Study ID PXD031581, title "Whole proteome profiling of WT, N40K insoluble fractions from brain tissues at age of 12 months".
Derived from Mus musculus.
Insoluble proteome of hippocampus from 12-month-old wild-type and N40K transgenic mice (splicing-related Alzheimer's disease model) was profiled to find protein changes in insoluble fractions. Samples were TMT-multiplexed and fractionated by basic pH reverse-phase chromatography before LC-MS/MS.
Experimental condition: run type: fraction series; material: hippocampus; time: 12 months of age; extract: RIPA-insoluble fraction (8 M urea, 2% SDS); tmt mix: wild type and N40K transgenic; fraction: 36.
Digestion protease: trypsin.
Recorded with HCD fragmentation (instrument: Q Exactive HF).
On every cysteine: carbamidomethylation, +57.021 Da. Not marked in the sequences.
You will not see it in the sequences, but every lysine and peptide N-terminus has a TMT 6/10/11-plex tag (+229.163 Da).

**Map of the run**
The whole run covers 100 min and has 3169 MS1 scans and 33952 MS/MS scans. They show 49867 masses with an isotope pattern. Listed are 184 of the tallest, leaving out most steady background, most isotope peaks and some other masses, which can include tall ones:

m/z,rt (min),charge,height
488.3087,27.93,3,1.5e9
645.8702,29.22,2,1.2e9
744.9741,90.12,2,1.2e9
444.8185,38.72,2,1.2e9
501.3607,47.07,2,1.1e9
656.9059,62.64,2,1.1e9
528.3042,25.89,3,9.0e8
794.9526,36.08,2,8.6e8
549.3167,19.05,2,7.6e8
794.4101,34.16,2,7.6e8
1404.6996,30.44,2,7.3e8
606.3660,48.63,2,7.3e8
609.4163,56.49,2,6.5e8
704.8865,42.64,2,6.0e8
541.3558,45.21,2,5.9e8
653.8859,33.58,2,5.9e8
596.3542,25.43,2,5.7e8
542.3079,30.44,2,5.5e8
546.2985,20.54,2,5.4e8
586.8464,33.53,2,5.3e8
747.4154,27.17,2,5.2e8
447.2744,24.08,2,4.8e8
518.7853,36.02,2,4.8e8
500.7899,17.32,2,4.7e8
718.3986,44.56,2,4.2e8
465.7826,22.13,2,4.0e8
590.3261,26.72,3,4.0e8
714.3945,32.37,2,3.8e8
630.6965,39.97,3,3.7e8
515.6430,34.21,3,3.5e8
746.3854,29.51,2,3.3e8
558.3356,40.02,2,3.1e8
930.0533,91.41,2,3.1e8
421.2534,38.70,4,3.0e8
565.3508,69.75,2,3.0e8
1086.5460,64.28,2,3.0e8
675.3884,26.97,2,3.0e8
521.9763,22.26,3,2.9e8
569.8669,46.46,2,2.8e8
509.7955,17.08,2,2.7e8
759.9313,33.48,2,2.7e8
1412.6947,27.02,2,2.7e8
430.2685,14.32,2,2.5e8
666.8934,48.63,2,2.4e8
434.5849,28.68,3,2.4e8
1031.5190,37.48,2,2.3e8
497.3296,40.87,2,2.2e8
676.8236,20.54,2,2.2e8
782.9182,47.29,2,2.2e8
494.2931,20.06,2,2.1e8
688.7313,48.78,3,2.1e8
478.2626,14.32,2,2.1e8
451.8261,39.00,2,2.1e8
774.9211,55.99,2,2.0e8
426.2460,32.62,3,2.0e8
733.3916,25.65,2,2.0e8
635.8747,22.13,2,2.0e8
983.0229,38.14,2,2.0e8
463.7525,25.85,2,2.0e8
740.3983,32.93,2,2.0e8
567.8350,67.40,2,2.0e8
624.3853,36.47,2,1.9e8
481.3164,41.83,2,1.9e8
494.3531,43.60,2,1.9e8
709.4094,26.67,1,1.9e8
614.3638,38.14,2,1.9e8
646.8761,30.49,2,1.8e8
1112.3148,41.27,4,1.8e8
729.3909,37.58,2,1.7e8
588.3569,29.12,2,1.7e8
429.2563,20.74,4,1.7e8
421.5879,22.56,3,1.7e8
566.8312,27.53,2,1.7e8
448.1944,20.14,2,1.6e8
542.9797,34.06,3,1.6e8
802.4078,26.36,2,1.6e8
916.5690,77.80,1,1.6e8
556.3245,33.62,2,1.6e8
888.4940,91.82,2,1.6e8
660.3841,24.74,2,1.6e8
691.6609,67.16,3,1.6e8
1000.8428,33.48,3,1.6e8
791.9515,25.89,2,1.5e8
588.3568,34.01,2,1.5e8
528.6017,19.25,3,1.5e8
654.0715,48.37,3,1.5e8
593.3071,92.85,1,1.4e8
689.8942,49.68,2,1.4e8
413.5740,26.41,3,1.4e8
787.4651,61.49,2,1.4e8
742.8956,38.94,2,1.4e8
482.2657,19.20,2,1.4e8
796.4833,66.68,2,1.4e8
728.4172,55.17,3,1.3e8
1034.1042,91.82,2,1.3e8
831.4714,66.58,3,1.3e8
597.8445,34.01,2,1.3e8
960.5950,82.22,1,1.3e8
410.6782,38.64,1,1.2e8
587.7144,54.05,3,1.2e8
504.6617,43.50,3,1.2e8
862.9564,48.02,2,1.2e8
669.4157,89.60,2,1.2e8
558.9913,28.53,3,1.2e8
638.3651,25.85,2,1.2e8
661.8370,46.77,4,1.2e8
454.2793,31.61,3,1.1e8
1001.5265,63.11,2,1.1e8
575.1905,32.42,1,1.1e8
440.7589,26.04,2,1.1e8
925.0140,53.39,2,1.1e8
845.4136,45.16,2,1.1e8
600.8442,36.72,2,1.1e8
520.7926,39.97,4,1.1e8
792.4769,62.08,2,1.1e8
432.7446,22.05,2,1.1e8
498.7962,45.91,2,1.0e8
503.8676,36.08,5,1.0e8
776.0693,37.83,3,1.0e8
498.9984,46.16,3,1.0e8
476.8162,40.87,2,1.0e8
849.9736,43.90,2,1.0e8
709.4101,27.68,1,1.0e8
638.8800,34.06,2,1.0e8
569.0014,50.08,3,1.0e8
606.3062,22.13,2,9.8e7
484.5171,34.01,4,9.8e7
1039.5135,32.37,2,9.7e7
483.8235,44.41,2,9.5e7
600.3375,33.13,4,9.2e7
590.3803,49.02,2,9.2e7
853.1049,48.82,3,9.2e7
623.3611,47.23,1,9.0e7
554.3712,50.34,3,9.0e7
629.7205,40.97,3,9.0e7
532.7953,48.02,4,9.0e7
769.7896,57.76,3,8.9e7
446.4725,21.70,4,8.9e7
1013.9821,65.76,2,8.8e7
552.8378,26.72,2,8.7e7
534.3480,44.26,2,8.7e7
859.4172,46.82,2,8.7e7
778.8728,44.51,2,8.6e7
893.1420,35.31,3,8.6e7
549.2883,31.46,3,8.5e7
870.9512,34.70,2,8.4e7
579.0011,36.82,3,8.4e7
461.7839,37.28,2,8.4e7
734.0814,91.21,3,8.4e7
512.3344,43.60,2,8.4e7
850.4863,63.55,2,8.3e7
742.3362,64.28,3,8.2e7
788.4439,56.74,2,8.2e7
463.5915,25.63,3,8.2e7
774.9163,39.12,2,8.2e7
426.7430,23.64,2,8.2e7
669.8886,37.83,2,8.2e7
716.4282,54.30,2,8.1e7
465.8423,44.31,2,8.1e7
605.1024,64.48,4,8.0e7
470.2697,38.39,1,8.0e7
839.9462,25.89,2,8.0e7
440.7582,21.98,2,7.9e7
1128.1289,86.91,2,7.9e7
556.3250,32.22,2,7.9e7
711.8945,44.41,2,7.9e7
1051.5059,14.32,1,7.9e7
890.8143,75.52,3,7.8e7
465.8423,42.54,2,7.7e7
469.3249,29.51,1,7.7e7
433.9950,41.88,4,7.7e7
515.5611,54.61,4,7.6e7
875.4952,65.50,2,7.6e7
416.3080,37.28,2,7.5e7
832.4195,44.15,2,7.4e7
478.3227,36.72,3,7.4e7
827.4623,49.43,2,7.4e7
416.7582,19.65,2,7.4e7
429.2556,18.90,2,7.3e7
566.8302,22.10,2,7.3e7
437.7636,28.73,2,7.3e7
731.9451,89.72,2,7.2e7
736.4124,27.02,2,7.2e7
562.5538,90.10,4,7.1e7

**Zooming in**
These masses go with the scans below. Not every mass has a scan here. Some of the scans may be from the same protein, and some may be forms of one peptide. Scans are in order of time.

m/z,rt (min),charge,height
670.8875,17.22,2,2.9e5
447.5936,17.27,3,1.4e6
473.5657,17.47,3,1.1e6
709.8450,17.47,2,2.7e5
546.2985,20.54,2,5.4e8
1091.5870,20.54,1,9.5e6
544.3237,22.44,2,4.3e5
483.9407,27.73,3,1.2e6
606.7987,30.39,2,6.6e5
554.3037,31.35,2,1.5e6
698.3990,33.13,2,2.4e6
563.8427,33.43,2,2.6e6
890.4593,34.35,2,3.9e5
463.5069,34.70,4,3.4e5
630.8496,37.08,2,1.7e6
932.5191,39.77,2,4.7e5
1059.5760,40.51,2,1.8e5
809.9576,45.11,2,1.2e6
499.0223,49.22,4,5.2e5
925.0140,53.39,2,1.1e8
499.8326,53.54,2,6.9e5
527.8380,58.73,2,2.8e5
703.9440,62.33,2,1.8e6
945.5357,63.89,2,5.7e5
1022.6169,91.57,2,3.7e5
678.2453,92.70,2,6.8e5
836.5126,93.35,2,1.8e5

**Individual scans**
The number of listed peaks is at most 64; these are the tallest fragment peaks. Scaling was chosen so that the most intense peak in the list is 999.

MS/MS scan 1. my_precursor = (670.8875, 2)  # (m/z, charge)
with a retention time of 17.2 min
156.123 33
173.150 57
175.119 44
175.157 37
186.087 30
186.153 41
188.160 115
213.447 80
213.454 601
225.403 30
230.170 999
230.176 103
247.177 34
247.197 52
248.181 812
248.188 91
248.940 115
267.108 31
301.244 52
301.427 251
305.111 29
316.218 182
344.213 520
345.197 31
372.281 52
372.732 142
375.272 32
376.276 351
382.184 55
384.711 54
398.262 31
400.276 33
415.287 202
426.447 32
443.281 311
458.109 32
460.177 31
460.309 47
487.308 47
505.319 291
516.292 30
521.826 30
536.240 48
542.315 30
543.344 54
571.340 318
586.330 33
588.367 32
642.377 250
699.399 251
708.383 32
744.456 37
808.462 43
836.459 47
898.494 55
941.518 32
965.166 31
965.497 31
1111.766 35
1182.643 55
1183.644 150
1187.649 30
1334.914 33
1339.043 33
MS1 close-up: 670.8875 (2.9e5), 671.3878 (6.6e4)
Ranked matches:
1. NVQQHEK (confidence 0.99)
Source protein: MKIAA0225 protein (Nup205, Q6ZQG1)
Matched peaks:
| m/z | ion |
|---|---|
| 376.276 | y1+ |
| 505.319 | y2+ |
| 642.377 | y3+ |
| 898.494 | y5+ |
| 344.213 | b1+ |
| 443.281 | b2+ |
| 571.340 | b3+ |
| 699.399 | b4+ |
| 836.459 | b5+ |
| 965.497 | b6+ |
| 487.308 | y2-H2O+ |
| 316.218 | a1+ |
| 415.287 | a2+ |
| 543.344 | a3+ |
| 808.462 | a5+ |
| 230.170 | intact tag |

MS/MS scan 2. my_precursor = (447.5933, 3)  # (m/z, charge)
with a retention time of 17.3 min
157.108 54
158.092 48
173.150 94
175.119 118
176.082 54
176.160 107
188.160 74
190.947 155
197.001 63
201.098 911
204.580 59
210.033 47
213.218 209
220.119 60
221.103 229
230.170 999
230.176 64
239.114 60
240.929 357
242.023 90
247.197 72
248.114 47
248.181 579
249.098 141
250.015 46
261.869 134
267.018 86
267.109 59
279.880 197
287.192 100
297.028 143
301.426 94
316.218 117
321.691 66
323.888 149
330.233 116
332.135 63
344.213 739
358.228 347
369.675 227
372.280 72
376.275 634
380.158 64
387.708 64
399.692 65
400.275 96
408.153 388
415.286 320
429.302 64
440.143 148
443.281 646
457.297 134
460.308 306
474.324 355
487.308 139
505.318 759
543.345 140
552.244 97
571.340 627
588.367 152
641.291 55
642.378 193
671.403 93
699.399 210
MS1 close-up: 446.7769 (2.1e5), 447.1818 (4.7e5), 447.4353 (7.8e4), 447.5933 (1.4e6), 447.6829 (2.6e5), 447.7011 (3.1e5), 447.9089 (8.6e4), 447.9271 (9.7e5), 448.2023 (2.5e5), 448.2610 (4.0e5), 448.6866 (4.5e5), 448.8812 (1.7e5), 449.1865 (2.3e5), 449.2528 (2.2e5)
The same neutral mass as scan 1, in a different charge state and at about the same time. The peaks in common include scan 1's b1+, b2+, b3+, b4+, y1+, y2+ and y3+.
Ranked matches:
1. NVQQHEK (confidence 0.99)
Source protein: MKIAA0225 protein (Nup205, Q6ZQG1)
Matched peaks:
| m/z | ion |
|---|---|
| 376.275 | y1+ |
| 505.318 | y2+ |
| 642.378 | y3+ |
| 321.691 | y3++ |
| 344.213 | b1+ |
| 443.281 | b2+ |
| 571.340 | b3+ |
| 699.399 | b4+ |
| 487.308 | y2-H2O+ |
| 316.218 | a1+ |
| 415.286 | a2+ |
| 543.345 | a3+ |
| 671.403 | a4+ |
| 230.170 | intact tag |

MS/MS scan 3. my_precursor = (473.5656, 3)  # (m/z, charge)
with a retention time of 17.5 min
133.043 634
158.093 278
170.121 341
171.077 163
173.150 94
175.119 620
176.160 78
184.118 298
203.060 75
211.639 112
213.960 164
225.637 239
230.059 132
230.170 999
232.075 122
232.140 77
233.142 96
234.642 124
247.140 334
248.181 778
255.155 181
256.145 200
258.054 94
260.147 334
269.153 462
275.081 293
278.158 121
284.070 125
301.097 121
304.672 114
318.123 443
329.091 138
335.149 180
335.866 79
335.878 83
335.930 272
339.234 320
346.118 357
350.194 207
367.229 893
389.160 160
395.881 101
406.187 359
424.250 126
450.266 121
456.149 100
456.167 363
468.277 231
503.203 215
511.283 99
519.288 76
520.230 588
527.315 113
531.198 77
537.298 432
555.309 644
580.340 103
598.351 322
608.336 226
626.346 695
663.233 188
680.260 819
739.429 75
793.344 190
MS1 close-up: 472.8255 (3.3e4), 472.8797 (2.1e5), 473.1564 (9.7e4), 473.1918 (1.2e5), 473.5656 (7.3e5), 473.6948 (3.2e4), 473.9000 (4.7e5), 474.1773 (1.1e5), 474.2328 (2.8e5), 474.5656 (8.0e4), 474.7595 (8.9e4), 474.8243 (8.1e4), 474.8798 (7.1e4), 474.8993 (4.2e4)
Ranked matches:
1. HTSALCNACR (confidence 0.99)
Source protein: Talin-2 (Tln2, Q71LX4)
Matched peaks:
| m/z | ion |
|---|---|
| 175.119 | y1+ |
| 335.149 | y2+ |
| 406.187 | y3+ |
| 520.230 | y4+ |
| 680.260 | y5+ |
| 793.344 | y6+ |
| 367.229 | b1+ |
| 184.118 | b1++ |
| 468.277 | b2+ |
| 234.642 | b2++ |
| 555.309 | b3+ |
| 278.158 | b3++ |
| 626.346 | b4+ |
| 739.429 | b5+ |
| 158.093 | y1-NH3+ |
| 318.123 | y2-NH3+ |
| 389.160 | y3-NH3+ |
| 503.203 | y4-NH3+ |
| 663.233 | y5-NH3+ |
| 450.266 | b2-H2O+ |
| 225.637 | b2-H2O++ |
| 537.298 | b3-H2O+ |
| 269.153 | b3-H2O++ |
| 608.336 | b4-H2O+ |
| 304.672 | b4-H2O++ |
| 339.234 | a1+ |
| 527.315 | a3+ |
| 598.351 | a4+ |
| 232.075 | int. AC |
| 275.081 | int. CN |
| 346.118 | int. CNA |
| 133.043 | immonium C(cam) |
| 230.170 | intact tag |

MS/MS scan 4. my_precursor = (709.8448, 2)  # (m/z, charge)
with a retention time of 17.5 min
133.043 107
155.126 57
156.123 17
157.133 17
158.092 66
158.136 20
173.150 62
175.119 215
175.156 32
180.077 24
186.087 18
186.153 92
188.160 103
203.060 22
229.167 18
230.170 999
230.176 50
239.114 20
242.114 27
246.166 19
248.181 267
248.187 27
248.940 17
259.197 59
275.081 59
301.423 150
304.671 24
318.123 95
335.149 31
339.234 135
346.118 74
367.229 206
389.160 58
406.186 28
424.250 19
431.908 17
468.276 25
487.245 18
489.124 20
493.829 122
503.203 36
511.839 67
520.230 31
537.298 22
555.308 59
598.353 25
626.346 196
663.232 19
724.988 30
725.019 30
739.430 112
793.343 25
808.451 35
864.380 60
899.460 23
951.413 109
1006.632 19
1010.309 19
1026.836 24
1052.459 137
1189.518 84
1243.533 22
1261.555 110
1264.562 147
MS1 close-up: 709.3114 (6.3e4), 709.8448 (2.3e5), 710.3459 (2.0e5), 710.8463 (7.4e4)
The same neutral mass as scan 3, at another charge and at about the same time. Recurring here: that scan's b3+, b4+, b5+, y1+, y2+, y3+, y4+ and y6+.
Ranked matches:
1. HTSALCNACR (confidence 0.99)
Source protein: Talin-2 (Tln2, Q71LX4)
Matched peaks:
| m/z | ion |
|---|---|
| 175.119 | y1+ |
| 335.149 | y2+ |
| 406.186 | y3+ |
| 520.230 | y4+ |
| 793.343 | y6+ |
| 864.380 | y7+ |
| 951.413 | y8+ |
| 1052.459 | y9+ |
| 367.229 | b1+ |
| 468.276 | b2+ |
| 555.308 | b3+ |
| 626.346 | b4+ |
| 739.430 | b5+ |
| 899.460 | b6+ |
| 158.092 | y1-NH3+ |
| 318.123 | y2-NH3+ |
| 389.160 | y3-NH3+ |
| 503.203 | y4-NH3+ |
| 663.232 | y5-NH3+ |
| 537.298 | b3-H2O+ |
| 339.234 | a1+ |
| 598.353 | a4+ |
| 346.118 | int. CNA |
| 133.043 | immonium C(cam) |
| 230.170 | intact tag |

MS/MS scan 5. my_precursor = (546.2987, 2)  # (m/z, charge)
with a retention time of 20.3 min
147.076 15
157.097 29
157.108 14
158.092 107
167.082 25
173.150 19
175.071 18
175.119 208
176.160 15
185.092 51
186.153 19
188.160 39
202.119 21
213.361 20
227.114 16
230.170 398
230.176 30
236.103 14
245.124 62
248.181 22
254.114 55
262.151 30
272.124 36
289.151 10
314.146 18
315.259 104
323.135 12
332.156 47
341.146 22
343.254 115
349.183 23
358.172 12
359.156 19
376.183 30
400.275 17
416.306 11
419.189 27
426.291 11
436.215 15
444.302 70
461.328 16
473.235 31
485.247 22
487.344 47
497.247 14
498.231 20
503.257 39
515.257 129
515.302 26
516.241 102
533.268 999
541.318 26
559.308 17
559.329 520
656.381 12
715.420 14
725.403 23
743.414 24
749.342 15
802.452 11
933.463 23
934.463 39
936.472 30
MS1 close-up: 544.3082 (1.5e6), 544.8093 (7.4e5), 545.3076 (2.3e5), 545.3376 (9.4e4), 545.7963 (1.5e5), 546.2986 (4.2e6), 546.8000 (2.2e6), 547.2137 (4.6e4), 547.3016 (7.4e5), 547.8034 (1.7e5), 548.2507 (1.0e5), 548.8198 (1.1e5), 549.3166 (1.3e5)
Ranked matches:
1. ITDPSSSR (confidence 0.99)
Source protein: Lymphocyte antigen 6H (Ly6h, Q9WUC3)
Matched peaks:
| m/z | ion |
|---|---|
| 175.119 | y1+ |
| 262.151 | y2+ |
| 349.183 | y3+ |
| 436.215 | y4+ |
| 533.268 | y5+ |
| 749.342 | y7+ |
| 343.254 | b1+ |
| 444.302 | b2+ |
| 559.329 | b3+ |
| 656.381 | b4+ |
| 743.414 | b5+ |
| 157.108 | y1-H2O+ |
| 158.092 | y1-NH3+ |
| 245.124 | y2-NH3+ |
| 332.156 | y3-NH3+ |
| 419.189 | y4-NH3+ |
| 515.257 | y5-H2O+ |
| 516.241 | y5-NH3+ |
| 426.291 | b2-H2O+ |
| 541.318 | b3-H2O+ |
| 725.403 | b5-H2O+ |
| 315.259 | a1+ |
| 416.306 | a2+ |
| 715.420 | a5+ |
| 147.076 | int. SS-CO |
| 157.097 | int. PS-CO |
| 167.082 | int. PS-H2O |
| 175.071 | int. SS |
| 185.092 | int. PS |
| 254.114 | int. PSS-H2O |
| 272.124 | int. PSS |
| 359.156 | int. PSSS |
| 230.170 | intact tag |

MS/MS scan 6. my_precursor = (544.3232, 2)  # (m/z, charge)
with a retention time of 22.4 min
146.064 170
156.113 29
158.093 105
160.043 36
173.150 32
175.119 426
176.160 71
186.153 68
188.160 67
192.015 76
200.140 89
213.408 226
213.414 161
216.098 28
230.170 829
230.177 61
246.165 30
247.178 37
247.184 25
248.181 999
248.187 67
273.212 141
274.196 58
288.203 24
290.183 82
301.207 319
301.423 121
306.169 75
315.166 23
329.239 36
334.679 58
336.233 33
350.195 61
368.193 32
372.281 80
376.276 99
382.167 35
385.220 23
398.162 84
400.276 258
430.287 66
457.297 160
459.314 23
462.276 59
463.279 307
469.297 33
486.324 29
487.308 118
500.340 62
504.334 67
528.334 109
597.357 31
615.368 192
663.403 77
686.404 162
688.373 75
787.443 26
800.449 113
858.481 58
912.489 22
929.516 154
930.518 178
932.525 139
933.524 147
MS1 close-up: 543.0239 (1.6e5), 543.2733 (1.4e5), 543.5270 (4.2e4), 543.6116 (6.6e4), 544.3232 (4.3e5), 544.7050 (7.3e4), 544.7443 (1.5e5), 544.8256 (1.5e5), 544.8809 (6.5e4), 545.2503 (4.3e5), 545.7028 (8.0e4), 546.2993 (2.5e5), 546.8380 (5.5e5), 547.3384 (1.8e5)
Ranked matches:
1. AVSQANIR (confidence 0.99)
Source protein: CST complex subunit CTC1 (Ctc1, Q5SUQ9)
Matched peaks:
| m/z | ion |
|---|---|
| 175.119 | y1+ |
| 288.203 | y2+ |
| 688.373 | y6+ |
| 787.443 | y7+ |
| 301.207 | b1+ |
| 400.276 | b2+ |
| 487.308 | b3+ |
| 615.368 | b4+ |
| 686.404 | b5+ |
| 800.449 | b6+ |
| 158.093 | y1-NH3+ |
| 385.220 | y3-NH3+ |
| 469.297 | b3-H2O+ |
| 597.357 | b4-H2O+ |
| 273.212 | a1+ |
| 372.281 | a2+ |
| 459.314 | a3+ |
| 315.166 | int. VSQ |
| 230.170 | intact tag |

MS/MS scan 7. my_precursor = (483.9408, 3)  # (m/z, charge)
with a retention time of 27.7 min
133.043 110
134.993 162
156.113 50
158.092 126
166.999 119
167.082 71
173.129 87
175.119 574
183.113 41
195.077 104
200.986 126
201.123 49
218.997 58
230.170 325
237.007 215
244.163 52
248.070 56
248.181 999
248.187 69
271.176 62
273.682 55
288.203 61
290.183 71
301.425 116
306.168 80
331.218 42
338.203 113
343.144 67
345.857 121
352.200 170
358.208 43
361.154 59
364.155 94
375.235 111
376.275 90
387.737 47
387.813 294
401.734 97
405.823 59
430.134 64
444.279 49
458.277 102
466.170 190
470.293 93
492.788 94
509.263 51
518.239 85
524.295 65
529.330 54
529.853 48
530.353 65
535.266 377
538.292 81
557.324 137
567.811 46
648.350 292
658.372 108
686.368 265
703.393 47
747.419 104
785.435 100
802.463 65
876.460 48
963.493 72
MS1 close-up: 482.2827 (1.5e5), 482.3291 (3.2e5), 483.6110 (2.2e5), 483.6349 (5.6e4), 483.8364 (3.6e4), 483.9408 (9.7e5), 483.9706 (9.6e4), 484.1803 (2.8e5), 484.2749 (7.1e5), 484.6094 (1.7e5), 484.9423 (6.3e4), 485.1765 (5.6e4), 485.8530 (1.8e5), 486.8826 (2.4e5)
Ranked matches:
1. TRSEVICSIR (confidence 0.99)
Source protein: Tyrosine-protein phosphatase non-receptor type 3 (Ptpn3, A2ALK8)
Matched peaks:
| m/z | ion |
|---|---|
| 175.119 | y1+ |
| 288.203 | y2+ |
| 375.235 | y3+ |
| 535.266 | y4+ |
| 648.350 | y5+ |
| 747.419 | y6+ |
| 876.460 | y7+ |
| 963.493 | y8+ |
| 331.218 | b1+ |
| 244.163 | b2++ |
| 703.393 | b4+ |
| 352.200 | b4++ |
| 802.463 | b5+ |
| 401.734 | b5++ |
| 458.277 | b6++ |
| 538.292 | b7++ |
| 158.092 | y1-NH3+ |
| 271.176 | y2-NH3+ |
| 358.208 | y3-NH3+ |
| 518.239 | y4-NH3+ |
| 470.293 | b2-NH3+ |
| 557.324 | b3-NH3+ |
| 686.368 | b4-NH3+ |
| 785.435 | b5-NH3+ |
| 173.129 | int. SI-CO |
| 183.113 | int. SI-H2O |
| 201.123 | int. SI |
| 248.070 | int. CS |
| 343.144 | int. ICS-H2O |
| 361.154 | int. ICS |
| 133.043 | immonium C(cam) |
| 230.170 | intact tag |

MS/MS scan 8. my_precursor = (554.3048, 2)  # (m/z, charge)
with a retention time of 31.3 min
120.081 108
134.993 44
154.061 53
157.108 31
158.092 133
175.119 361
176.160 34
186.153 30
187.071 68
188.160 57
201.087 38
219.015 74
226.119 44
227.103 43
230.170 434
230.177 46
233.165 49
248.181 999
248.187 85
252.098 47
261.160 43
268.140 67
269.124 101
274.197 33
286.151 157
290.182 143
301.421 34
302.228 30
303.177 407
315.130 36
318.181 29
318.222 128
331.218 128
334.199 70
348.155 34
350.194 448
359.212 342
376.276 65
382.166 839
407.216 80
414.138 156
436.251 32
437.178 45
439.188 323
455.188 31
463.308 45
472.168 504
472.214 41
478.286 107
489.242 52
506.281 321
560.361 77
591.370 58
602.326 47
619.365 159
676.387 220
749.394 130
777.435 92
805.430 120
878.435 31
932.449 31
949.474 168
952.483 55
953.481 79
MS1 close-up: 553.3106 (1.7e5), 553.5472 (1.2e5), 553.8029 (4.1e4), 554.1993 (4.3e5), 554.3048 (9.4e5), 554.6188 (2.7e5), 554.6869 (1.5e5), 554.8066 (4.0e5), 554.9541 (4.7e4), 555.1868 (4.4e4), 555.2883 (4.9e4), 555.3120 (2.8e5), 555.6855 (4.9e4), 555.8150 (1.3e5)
Ranked matches:
1. EFLGEQR (confidence 0.99)
Source protein: Striated muscle-specific serine/threonine-protein kinase (Speg, Q62407)
Matched peaks:
| m/z | ion |
|---|---|
| 175.119 | y1+ |
| 303.177 | y2+ |
| 489.242 | y4+ |
| 602.326 | y5+ |
| 749.394 | y6+ |
| 359.212 | b1+ |
| 506.281 | b2+ |
| 619.365 | b3+ |
| 676.387 | b4+ |
| 805.430 | b5+ |
| 157.108 | y1-H2O+ |
| 158.092 | y1-NH3+ |
| 286.151 | y2-NH3+ |
| 472.214 | y4-NH3+ |
| 331.218 | a1+ |
| 478.286 | a2+ |
| 591.370 | a3+ |
| 777.435 | a5+ |
| 315.130 | int. GEQ |
| 318.181 | int. FLG |
| 120.081 | immonium F |
| 230.170 | intact tag |

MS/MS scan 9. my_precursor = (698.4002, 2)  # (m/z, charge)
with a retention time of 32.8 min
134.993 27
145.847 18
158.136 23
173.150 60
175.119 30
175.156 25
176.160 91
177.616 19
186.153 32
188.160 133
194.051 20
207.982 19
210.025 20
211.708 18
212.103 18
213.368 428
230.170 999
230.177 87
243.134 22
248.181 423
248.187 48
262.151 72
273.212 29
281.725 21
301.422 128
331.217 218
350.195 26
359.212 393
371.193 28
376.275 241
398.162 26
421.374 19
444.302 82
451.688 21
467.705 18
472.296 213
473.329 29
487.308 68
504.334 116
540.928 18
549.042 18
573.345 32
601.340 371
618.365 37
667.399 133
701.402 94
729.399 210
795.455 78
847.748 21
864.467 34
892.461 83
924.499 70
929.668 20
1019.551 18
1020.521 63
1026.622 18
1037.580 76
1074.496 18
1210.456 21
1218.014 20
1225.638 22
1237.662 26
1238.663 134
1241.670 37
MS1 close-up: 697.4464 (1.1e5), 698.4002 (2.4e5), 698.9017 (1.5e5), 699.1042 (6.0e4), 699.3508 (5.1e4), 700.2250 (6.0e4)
Ranked matches:
1. ELEQYQK (confidence 0.99)
Source protein: High mobility group protein 20A (Hmg20a, Q9DC33)
Matched peaks:
| m/z | ion |
|---|---|
| 376.275 | y1+ |
| 504.334 | y2+ |
| 667.399 | y3+ |
| 795.455 | y4+ |
| 924.499 | y5+ |
| 1037.580 | y6+ |
| 359.212 | b1+ |
| 472.296 | b2+ |
| 601.340 | b3+ |
| 729.399 | b4+ |
| 892.461 | b5+ |
| 1020.521 | b6+ |
| 487.308 | y2-NH3+ |
| 331.217 | a1+ |
| 444.302 | a2+ |
| 573.345 | a3+ |
| 701.402 | a4+ |
| 864.467 | a5+ |
| 243.134 | int. LE |
| 371.193 | int. LEQ |
| 230.170 | intact tag |

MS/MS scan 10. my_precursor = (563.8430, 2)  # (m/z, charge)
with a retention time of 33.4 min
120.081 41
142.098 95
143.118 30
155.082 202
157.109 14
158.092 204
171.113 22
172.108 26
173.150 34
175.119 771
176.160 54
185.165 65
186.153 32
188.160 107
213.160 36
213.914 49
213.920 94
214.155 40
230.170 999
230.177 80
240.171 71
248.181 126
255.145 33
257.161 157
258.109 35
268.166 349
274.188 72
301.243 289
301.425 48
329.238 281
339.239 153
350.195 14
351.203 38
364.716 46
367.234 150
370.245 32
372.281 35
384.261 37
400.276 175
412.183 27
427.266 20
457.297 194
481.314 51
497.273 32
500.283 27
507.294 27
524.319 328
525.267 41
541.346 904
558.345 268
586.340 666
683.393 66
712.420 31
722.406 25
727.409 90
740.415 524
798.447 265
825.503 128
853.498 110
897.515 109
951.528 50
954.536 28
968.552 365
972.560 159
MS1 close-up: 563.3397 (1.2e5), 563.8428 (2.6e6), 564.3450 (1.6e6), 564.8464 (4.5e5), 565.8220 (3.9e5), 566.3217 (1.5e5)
Ranked matches:
1. VAGEPGLVR (confidence 0.99)
Source protein: Striated muscle-specific serine/threonine-protein kinase (Speg, Q62407)
Matched peaks:
| m/z | ion |
|---|---|
| 175.119 | y1+ |
| 274.188 | y2+ |
| 541.346 | y5+ |
| 727.409 | y7+ |
| 798.447 | y8+ |
| 329.238 | b1+ |
| 400.276 | b2+ |
| 457.297 | b3+ |
| 586.340 | b4+ |
| 683.393 | b5+ |
| 740.415 | b6+ |
| 853.498 | b7+ |
| 157.109 | y1-H2O+ |
| 158.092 | y1-NH3+ |
| 257.161 | y2-NH3+ |
| 370.245 | y3-NH3+ |
| 427.266 | y4-NH3+ |
| 524.319 | y5-NH3+ |
| 722.406 | b6-H2O+ |
| 301.243 | a1+ |
| 372.281 | a2+ |
| 558.345 | a4+ |
| 712.420 | a6+ |
| 825.503 | a7+ |
| 143.118 | int. GL-CO |
| 155.082 | int. PG |
| 171.113 | int. GL |
| 185.165 | int. LV-CO |
| 213.160 | int. LV |
| 258.109 | int. AGE |
| 268.166 | int. PGL |
| 367.234 | int. PGLV |
| 230.170 | intact tag |

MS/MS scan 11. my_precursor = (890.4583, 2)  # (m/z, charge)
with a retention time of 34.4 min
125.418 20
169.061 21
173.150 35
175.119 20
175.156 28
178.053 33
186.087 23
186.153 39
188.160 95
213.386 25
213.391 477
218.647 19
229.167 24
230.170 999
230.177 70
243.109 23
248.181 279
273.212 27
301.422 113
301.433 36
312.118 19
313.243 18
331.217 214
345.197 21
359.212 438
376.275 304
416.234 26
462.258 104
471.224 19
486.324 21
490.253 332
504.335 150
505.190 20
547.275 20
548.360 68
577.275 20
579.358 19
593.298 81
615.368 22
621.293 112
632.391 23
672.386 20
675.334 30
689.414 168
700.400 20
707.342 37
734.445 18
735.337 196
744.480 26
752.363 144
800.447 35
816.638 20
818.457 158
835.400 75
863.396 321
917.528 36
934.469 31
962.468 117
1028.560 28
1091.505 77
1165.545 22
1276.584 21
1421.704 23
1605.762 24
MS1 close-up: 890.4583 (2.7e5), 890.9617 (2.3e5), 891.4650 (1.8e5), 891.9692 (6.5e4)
Ranked matches:
1. EMMNQVEGQQK (confidence 0.99)
Source protein: Oxysterol-binding protein-related protein 10 (Osbpl10, S4R1M9)
Matched peaks:
| m/z | ion |
|---|---|
| 376.275 | y1+ |
| 504.335 | y2+ |
| 632.391 | y3+ |
| 689.414 | y4+ |
| 818.457 | y5+ |
| 917.528 | y6+ |
| 1421.704 | y10+ |
| 359.212 | b1+ |
| 490.253 | b2+ |
| 621.293 | b3+ |
| 735.337 | b4+ |
| 863.396 | b5+ |
| 962.468 | b6+ |
| 1091.505 | b7+ |
| 1276.584 | b9+ |
| 486.324 | y2-H2O+ |
| 615.368 | y3-NH3+ |
| 672.386 | y4-NH3+ |
| 800.447 | y5-H2O+ |
| 1028.560 | y7-NH3+ |
| 331.217 | a1+ |
| 462.258 | a2+ |
| 593.298 | a3+ |
| 707.342 | a4+ |
| 835.400 | a5+ |
| 934.469 | a6+ |
| 186.087 | int. GQ |
| 243.109 | int. NQ |
| 505.190 | int. MMNQ |
| 230.170 | intact tag |

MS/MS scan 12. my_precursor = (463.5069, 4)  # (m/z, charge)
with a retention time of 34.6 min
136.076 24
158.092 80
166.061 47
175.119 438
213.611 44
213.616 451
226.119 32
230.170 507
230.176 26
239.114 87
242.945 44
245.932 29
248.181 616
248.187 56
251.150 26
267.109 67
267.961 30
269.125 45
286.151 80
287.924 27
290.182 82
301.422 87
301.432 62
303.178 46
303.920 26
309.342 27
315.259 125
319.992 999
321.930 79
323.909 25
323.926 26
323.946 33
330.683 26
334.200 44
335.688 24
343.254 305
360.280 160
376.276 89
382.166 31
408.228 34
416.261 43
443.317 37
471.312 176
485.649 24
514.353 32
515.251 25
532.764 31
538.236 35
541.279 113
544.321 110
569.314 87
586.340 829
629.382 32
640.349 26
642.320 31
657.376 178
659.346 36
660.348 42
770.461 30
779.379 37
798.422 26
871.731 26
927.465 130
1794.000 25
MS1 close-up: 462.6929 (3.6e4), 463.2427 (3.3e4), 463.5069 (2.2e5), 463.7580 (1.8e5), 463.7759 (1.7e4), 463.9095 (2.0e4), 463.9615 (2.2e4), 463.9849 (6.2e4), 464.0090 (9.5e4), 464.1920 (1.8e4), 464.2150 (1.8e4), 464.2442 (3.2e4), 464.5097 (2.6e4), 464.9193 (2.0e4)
Ranked matches:
1. LQDALHERDQLQR (confidence 0.99)
Source protein: Liprin-alpha 4 (Ppfia4, B8QI36)
Matched peaks:
| m/z | ion |
|---|---|
| 175.119 | y1+ |
| 303.178 | y2+ |
| 416.261 | y3+ |
| 544.321 | y4+ |
| 659.346 | y5+ |
| 408.228 | y6++ |
| 541.279 | y8++ |
| 343.254 | b1+ |
| 471.312 | b2+ |
| 586.340 | b3+ |
| 657.376 | b4+ |
| 770.461 | b5+ |
| 158.092 | y1-NH3+ |
| 286.151 | y2-NH3+ |
| 642.320 | y5-NH3+ |
| 798.422 | y6-NH3+ |
| 927.465 | y7-NH3+ |
| 532.764 | y8-NH3++ |
| 569.314 | b3-NH3+ |
| 640.349 | b4-NH3+ |
| 315.259 | a1+ |
| 443.317 | a2+ |
| 629.382 | a4+ |
| 239.114 | int. HE-CO |
| 251.150 | int. LH |
| 267.109 | int. HE |
| 538.236 | int. HERD |
| 230.170 | intact tag |

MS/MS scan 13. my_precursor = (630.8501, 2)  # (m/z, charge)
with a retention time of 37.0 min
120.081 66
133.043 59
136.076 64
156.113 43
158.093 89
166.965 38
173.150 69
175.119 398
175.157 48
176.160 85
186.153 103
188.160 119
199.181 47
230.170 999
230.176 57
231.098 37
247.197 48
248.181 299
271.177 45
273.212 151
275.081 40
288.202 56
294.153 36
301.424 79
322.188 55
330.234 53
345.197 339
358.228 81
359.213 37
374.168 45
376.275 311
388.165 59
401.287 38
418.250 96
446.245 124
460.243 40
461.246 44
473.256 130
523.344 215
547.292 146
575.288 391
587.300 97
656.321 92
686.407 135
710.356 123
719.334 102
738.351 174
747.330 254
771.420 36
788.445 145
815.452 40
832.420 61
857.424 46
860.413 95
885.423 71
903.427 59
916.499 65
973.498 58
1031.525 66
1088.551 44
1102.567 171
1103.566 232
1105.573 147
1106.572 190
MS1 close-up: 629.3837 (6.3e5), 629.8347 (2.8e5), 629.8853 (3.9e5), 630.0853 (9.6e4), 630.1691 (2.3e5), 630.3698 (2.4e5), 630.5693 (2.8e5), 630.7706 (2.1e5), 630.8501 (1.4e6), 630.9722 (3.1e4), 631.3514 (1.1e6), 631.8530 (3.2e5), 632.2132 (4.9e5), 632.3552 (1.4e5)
Ranked matches:
1. QDNCILLR (confidence 0.99)
Source protein: Intermembrane lipid transfer protein VPS13A (Vps13a, Q5H8C4)
Matched peaks:
| m/z | ion |
|---|---|
| 175.119 | y1+ |
| 288.202 | y2+ |
| 401.287 | y3+ |
| 788.445 | y6+ |
| 358.228 | b1+ |
| 473.256 | b2+ |
| 587.300 | b3+ |
| 747.330 | b4+ |
| 860.413 | b5+ |
| 973.498 | b6+ |
| 158.093 | y1-NH3+ |
| 271.177 | y2-NH3+ |
| 771.420 | y6-NH3+ |
| 330.234 | a1+ |
| 719.334 | a4+ |
| 832.420 | a5+ |
| 388.165 | int. NCI |
| 133.043 | immonium C(cam) |
| 230.170 | intact tag |

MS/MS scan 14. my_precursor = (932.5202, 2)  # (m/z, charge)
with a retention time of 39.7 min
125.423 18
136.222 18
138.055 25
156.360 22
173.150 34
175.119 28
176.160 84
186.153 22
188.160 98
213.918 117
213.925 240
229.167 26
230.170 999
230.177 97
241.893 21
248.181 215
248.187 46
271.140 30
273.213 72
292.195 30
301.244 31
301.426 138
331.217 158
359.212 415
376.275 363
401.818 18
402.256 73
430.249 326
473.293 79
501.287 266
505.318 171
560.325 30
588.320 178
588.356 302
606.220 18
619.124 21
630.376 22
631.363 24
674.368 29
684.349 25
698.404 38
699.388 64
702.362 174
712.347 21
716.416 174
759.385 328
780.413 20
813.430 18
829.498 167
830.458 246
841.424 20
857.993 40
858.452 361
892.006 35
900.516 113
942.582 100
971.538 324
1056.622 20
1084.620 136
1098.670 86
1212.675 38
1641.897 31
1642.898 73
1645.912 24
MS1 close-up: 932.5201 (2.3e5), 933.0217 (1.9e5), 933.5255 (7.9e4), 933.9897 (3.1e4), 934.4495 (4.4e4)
Ranked matches:
1. EAASNGVLIQM(ox)EK (confidence 0.99)
Source protein: Cerebellin-1 (Cbln1, Q9R171)
Matched peaks:
| m/z | ion |
|---|---|
| 376.275 | y1+ |
| 505.318 | y2+ |
| 780.413 | y4+ |
| 359.212 | b1+ |
| 430.249 | b2+ |
| 501.287 | b3+ |
| 588.320 | b4+ |
| 702.362 | b5+ |
| 759.385 | b6+ |
| 858.452 | b7+ |
| 971.538 | b8+ |
| 1084.620 | b9+ |
| 1212.675 | b10+ |
| 588.356 | y3-CH4SO+ |
| 716.416 | y4-CH4SO+ |
| 829.498 | y5-CH4SO+ |
| 942.582 | y6-CH4SO+ |
| 1098.670 | y8-CH4SO+ |
| 684.349 | b5-H2O+ |
| 841.424 | b7-NH3+ |
| 331.217 | a1+ |
| 402.256 | a2+ |
| 473.293 | a3+ |
| 560.325 | a4+ |
| 674.368 | a5+ |
| 830.458 | a7+ |
| 1056.622 | a9+ |
| 900.516 | p-CH4SO++ |
| 271.140 | int. NGV |
| 230.170 | intact tag |

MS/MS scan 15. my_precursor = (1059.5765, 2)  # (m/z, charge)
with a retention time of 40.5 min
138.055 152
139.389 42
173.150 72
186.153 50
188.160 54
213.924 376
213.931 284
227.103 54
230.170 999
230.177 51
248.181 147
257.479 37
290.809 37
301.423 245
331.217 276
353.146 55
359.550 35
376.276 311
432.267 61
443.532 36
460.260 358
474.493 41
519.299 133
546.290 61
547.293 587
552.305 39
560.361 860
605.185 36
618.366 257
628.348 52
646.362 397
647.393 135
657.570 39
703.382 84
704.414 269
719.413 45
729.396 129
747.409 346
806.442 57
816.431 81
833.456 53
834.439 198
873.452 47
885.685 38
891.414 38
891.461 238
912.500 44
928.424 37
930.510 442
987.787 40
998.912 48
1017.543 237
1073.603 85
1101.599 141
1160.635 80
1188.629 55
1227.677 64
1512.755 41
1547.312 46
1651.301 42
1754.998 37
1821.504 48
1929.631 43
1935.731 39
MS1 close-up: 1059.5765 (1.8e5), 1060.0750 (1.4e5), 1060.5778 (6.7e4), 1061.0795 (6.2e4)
Ranked matches:
1. TESVTSGPLSPEGSPSK (confidence 0.99)
Source protein: Beta-adducin (Add2, Q9QYB8)
Matched peaks:
| m/z | ion |
|---|---|
| 376.276 | y1+ |
| 560.361 | y3+ |
| 647.393 | y4+ |
| 704.414 | y5+ |
| 833.456 | y6+ |
| 930.510 | y7+ |
| 1017.543 | y8+ |
| 1227.677 | y10+ |
| 331.217 | b1+ |
| 460.260 | b2+ |
| 547.293 | b3+ |
| 646.362 | b4+ |
| 747.409 | b5+ |
| 834.439 | b6+ |
| 891.461 | b7+ |
| 1101.599 | b9+ |
| 1188.629 | b10+ |
| 912.500 | y7-H2O+ |
| 628.348 | b4-H2O+ |
| 729.396 | b5-H2O+ |
| 816.431 | b6-H2O+ |
| 873.452 | b7-H2O+ |
| 432.267 | a2+ |
| 519.299 | a3+ |
| 618.366 | a4+ |
| 719.413 | a5+ |
| 806.442 | a6+ |
| 1073.603 | a9+ |
| 1160.635 | a10+ |
| 227.103 | int. PE |
| 230.170 | intact tag |

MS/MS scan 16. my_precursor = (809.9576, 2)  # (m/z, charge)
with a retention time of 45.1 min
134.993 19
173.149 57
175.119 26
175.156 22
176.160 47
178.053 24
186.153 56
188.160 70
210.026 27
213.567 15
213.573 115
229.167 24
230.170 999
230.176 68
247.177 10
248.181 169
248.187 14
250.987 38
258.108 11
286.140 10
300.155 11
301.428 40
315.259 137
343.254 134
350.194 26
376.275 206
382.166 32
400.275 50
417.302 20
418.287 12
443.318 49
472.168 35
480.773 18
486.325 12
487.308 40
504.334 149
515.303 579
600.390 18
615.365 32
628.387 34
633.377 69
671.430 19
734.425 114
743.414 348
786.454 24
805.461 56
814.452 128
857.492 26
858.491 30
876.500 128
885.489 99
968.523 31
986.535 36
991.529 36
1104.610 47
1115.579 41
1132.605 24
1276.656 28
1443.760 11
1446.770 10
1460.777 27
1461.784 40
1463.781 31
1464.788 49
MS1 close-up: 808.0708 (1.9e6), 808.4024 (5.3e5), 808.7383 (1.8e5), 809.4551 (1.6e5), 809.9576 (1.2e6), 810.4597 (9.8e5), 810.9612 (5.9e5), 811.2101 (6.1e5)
Ranked matches:
1. LGDIDAATEQK (confidence 0.99)
Source protein: Oxysterol-binding protein-related protein 10 (Osbpl10, S4R1M9)
Matched peaks:
| m/z | ion |
|---|---|
| 376.275 | y1+ |
| 504.334 | y2+ |
| 633.377 | y3+ |
| 734.425 | y4+ |
| 805.461 | y5+ |
| 876.500 | y6+ |
| 991.529 | y7+ |
| 1104.610 | y8+ |
| 1276.656 | y10+ |
| 343.254 | b1+ |
| 400.275 | b2+ |
| 515.303 | b3+ |
| 628.387 | b4+ |
| 743.414 | b5+ |
| 814.452 | b6+ |
| 885.489 | b7+ |
| 986.535 | b8+ |
| 1115.579 | b9+ |
| 486.325 | y2-H2O+ |
| 615.365 | y3-H2O+ |
| 858.491 | y6-H2O+ |
| 968.523 | b8-H2O+ |
| 315.259 | a1+ |
| 487.308 | a3+ |
| 600.390 | a4+ |
| 786.454 | a6+ |
| 857.492 | a7+ |
| 258.108 | int. EQ |
| 286.140 | int. GDI |
| 300.155 | int. IDA |
| 230.170 | intact tag |

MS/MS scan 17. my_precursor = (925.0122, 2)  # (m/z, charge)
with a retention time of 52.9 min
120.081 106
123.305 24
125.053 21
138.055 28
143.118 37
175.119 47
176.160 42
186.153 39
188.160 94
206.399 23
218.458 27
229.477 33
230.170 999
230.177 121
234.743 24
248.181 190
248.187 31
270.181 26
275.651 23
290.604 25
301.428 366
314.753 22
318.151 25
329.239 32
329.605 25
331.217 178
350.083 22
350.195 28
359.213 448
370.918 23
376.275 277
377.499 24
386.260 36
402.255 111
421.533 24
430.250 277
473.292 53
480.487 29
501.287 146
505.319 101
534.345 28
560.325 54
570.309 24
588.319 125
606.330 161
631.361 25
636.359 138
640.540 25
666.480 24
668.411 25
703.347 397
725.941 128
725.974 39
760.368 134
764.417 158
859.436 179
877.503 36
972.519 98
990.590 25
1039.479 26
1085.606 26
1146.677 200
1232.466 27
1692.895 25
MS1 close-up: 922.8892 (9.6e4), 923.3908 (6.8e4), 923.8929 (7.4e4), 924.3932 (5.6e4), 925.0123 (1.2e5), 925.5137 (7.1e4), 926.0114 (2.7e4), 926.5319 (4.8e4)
Against scan 14, the neutral mass is about 15.02 Da lighter. Shared peaks include that scan's b1+, b2+, b3+, b4+, y1+ and y2+.
Ranked matches:
1. EAASN(deam)GVLIQMEK (confidence 0.99)
Source protein: Cerebellin-1 (Cbln1, Q9R171)
Matched peaks:
| m/z | ion |
|---|---|
| 376.275 | y1+ |
| 505.319 | y2+ |
| 636.359 | y3+ |
| 764.417 | y4+ |
| 877.503 | y5+ |
| 990.590 | y6+ |
| 1146.677 | y8+ |
| 631.361 | y9++ |
| 359.213 | b1+ |
| 430.250 | b2+ |
| 501.287 | b3+ |
| 588.319 | b4+ |
| 703.347 | b5+ |
| 760.368 | b6+ |
| 859.436 | b7+ |
| 972.519 | b8+ |
| 1085.606 | b9+ |
| 570.309 | b4-H2O+ |
| 331.217 | a1+ |
| 402.255 | a2+ |
| 473.292 | a3+ |
| 560.325 | a4+ |
| 270.181 | int. GVL |
| 230.170 | intact tag |

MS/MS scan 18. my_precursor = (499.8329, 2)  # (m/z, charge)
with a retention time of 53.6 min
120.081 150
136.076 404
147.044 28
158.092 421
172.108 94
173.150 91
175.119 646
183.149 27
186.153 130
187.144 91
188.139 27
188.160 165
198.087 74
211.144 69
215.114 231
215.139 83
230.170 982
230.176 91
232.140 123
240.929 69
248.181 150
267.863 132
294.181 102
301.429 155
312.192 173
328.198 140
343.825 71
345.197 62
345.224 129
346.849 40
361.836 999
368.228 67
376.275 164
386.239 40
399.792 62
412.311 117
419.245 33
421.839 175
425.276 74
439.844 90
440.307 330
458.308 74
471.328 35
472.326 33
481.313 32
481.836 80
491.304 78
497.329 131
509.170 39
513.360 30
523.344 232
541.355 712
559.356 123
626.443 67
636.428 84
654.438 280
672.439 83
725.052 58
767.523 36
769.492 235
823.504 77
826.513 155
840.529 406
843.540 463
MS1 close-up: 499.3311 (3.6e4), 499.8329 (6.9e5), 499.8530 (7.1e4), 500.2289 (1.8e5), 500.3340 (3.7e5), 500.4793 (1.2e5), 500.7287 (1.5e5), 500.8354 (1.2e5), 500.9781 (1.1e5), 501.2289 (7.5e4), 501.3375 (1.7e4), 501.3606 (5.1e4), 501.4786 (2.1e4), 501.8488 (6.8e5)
Ranked matches: unassigned

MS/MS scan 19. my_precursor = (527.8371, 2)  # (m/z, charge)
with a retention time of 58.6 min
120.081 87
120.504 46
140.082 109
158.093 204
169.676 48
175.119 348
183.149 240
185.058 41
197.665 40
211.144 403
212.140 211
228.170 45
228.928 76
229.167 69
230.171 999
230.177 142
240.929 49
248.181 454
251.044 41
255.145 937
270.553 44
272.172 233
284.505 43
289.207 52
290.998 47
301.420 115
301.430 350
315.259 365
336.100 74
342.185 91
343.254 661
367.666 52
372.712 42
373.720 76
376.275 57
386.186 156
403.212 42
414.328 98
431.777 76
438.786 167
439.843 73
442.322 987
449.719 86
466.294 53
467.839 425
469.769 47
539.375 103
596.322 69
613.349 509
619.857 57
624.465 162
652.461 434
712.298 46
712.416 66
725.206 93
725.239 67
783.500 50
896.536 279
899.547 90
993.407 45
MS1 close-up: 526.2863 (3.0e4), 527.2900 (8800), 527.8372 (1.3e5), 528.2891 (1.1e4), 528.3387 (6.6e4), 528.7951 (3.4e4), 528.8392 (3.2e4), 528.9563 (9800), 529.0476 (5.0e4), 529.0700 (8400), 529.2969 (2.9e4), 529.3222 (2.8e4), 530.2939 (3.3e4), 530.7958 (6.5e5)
Ranked matches:
1. LVPLMPR (confidence 0.99)
Source protein: BRCA2-interacting transcriptional repressor EMSY (Emsy, Q8BMB0)
Matched peaks:
| m/z | ion |
|---|---|
| 175.119 | y1+ |
| 272.172 | y2+ |
| 403.212 | y3+ |
| 613.349 | y5+ |
| 712.416 | y6+ |
| 343.254 | b1+ |
| 442.322 | b2+ |
| 539.375 | b3+ |
| 652.461 | b4+ |
| 783.500 | b5+ |
| 158.093 | y1-NH3+ |
| 255.145 | y2-NH3+ |
| 386.186 | y3-NH3+ |
| 596.322 | y5-NH3+ |
| 315.259 | a1+ |
| 414.328 | a2+ |
| 624.465 | a4+ |
| 183.149 | int. PL-CO |
| 211.144 | int. PL |
| 342.185 | int. PLM |
| 230.171 | intact tag |

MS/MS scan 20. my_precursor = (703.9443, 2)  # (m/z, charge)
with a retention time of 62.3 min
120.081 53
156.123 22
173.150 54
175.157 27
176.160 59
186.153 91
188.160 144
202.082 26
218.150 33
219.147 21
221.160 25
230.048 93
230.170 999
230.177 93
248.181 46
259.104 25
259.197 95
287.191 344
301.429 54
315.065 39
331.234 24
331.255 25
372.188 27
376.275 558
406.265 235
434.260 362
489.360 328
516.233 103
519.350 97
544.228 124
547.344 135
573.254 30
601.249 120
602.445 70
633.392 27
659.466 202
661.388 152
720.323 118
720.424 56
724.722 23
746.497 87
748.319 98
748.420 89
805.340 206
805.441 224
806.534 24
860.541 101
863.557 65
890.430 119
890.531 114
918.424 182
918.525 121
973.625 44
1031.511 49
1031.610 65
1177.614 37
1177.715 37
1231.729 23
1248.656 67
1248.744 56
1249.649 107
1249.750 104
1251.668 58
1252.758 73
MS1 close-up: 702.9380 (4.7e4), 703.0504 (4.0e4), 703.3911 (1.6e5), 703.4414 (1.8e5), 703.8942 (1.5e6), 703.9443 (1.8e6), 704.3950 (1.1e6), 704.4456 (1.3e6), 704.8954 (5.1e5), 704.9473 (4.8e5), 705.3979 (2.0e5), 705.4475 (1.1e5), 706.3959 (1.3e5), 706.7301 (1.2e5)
Ranked matches:
1. GFINSGILK (confidence 0.99)
Source protein: Lymphocyte antigen 6H (Ly6h, Q9WUC3)
Matched peaks:
| m/z | ion |
|---|---|
| 376.275 | y1+ |
| 489.360 | y2+ |
| 602.445 | y3+ |
| 659.466 | y4+ |
| 746.497 | y5+ |
| 860.541 | y6+ |
| 973.625 | y7+ |
| 287.191 | b1+ |
| 434.260 | b2+ |
| 547.344 | b3+ |
| 661.388 | b4+ |
| 748.420 | b5+ |
| 805.441 | b6+ |
| 918.525 | b7+ |
| 1031.610 | b8+ |
| 259.197 | a1+ |
| 406.265 | a2+ |
| 519.350 | a3+ |
| 633.392 | a4+ |
| 720.424 | a5+ |
| 890.531 | a7+ |
| 202.082 | int. NS |
| 259.104 | int. NSG |
| 372.188 | int. INSG |
| 120.081 | immonium F |
| 230.170 | intact tag |

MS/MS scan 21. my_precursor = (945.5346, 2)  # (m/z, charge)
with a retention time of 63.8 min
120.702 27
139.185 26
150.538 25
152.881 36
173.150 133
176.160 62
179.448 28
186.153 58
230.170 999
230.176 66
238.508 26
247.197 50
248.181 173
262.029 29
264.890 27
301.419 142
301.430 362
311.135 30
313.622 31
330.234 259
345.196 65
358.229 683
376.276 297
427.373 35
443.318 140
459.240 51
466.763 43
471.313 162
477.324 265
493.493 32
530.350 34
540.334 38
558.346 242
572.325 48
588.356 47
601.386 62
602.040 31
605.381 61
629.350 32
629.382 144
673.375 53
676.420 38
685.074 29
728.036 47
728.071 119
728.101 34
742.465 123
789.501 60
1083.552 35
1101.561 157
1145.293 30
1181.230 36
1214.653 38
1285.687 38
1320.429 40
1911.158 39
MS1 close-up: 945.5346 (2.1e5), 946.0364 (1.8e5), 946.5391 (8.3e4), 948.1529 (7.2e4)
Ranked matches:
1. QISALEDDLAQTK (confidence 0.99)
Source protein: Nuclear distribution protein nudE homolog 1 (Nde1, Q9CZA6)
Matched peaks:
| m/z | ion |
|---|---|
| 376.276 | y1+ |
| 477.324 | y2+ |
| 605.381 | y3+ |
| 676.420 | y4+ |
| 789.501 | y5+ |
| 358.229 | b1+ |
| 471.313 | b2+ |
| 558.346 | b3+ |
| 629.382 | b4+ |
| 742.465 | b5+ |
| 1101.561 | b8+ |
| 1214.653 | b9+ |
| 1285.687 | b10+ |
| 588.356 | y3-NH3+ |
| 540.334 | b3-H2O+ |
| 1083.552 | b8-H2O+ |
| 330.234 | a1+ |
| 443.318 | a2+ |
| 530.350 | a3+ |
| 601.386 | a4+ |
| 230.170 | intact tag |

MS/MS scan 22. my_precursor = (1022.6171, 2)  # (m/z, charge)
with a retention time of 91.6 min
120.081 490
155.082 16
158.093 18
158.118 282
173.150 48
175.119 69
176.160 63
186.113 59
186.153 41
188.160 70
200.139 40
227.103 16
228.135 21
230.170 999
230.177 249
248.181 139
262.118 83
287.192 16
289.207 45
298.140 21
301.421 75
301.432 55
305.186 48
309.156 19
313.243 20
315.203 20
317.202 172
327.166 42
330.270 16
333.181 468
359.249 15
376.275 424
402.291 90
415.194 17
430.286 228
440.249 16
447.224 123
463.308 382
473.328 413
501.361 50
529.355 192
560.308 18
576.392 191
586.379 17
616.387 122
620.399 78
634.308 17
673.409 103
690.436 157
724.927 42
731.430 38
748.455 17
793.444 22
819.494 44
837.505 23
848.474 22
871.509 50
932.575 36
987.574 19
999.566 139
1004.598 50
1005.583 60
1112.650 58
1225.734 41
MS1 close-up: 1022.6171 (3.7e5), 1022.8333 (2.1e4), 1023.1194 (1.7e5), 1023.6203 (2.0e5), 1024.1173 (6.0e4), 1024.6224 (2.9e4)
Ranked matches:
1. SLVSGPTQILAQFPK (confidence 0.99)
Source protein: BRCA2-interacting transcriptional repressor EMSY (Emsy, Q8BMB0)
Matched peaks:
| m/z | ion |
|---|---|
| 376.275 | y1+ |
| 473.328 | y2+ |
| 620.399 | y3+ |
| 748.455 | y4+ |
| 819.494 | y5+ |
| 932.575 | y6+ |
| 317.202 | b1+ |
| 430.286 | b2+ |
| 529.355 | b3+ |
| 616.387 | b4+ |
| 673.409 | b5+ |
| 871.509 | b7+ |
| 999.566 | b8+ |
| 1112.650 | b9+ |
| 1225.734 | b10+ |
| 359.249 | y1-NH3+ |
| 731.430 | y4-NH3+ |
| 289.207 | a1+ |
| 402.291 | a2+ |
| 501.361 | a3+ |
| 155.082 | int. GP |
| 309.156 | int. PTQ-H2O |
| 327.166 | int. PTQ |
| 440.249 | int. PTQI |
| 120.081 | immonium F |
| 230.170 | intact tag |

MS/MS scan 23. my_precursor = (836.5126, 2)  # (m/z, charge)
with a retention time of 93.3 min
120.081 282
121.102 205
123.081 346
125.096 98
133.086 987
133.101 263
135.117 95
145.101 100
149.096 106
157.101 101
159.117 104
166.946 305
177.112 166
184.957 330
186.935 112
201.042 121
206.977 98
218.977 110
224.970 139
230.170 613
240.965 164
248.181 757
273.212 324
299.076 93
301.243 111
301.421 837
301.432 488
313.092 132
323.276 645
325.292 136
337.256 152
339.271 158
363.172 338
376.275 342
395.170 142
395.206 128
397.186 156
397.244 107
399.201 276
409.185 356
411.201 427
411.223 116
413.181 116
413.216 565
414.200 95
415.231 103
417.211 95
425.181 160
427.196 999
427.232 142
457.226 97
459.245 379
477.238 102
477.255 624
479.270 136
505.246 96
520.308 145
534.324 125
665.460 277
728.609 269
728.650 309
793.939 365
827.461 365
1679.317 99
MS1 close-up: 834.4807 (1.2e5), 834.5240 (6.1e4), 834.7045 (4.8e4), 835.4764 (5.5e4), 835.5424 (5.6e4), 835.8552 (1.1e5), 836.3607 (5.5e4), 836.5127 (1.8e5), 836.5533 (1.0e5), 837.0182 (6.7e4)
Ranked matches: no confident match

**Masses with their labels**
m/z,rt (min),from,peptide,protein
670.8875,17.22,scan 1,NVQQHEK,Nup205
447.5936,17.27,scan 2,NVQQHEK,Nup205
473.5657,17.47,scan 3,HTSALCNACR,Tln2
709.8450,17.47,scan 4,HTSALCNACR,Tln2
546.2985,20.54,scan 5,ITDPSSSR,Ly6h
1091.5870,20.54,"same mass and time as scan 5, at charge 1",ITDPSSSR,Ly6h
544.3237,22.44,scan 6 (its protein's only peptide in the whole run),AVSQANIR,Ctc1 (rests on one peptide)
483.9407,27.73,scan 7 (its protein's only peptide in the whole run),TRSEVICSIR,Ptpn3 (rests on one peptide)
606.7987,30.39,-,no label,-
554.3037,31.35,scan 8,EFLGEQR,Speg
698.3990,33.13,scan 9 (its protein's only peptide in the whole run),ELEQYQK,Hmg20a (rests on one peptide)
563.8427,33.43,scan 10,VAGEPGLVR,Speg
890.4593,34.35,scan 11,EMMNQVEGQQK,Osbpl10
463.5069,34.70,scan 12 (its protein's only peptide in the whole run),LQDALHERDQLQR,Ppfia4 (rests on one peptide)
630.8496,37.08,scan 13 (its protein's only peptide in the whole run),QDNCILLR,Vps13a (rests on one peptide)
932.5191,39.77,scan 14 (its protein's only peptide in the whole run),EAASNGVLIQM(ox)EK,Cbln1 (rests on one peptide)
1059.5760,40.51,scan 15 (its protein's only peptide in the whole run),TESVTSGPLSPEGSPSK,Add2 (rests on one peptide)
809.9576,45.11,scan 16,LGDIDAATEQK,Osbpl10
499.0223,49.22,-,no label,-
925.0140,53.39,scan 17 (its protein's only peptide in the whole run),EAASN(deam)GVLIQMEK,Cbln1 (rests on one peptide)
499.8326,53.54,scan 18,no label,-
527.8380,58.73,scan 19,LVPLMPR,Emsy
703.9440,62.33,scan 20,GFINSGILK,Ly6h
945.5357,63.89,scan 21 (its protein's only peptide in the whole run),QISALEDDLAQTK,Nde1 (rests on one peptide)
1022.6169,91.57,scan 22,SLVSGPTQILAQFPK,Emsy
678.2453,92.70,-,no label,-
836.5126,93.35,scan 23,no label,-

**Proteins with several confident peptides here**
- Scans 5 and 20: 2 peptides of Lymphocyte antigen 6H (Ly6h, Q9WUC3). These scans cover residues 56-63 and 90-98 of its 139 residues.
- Scans 8 and 10: 2 peptides of Striated muscle-specific serine/threonine-protein kinase (Speg, Q62407). These scans cover residues 2402-2410 and 3235-3241 of its 3262 residues.
- Scans 11 and 16: 2 peptides of Oxysterol-binding protein-related protein 10 (Osbpl10, S4R1M9). These scans cover residues 245-255 and 713-723 of its 766 residues.
- Scans 19 and 22: 2 peptides of BRCA2-interacting transcriptional repressor EMSY (Emsy, Q8BMB0). These scans cover residues 113-119 and 352-366 of its 1264 residues.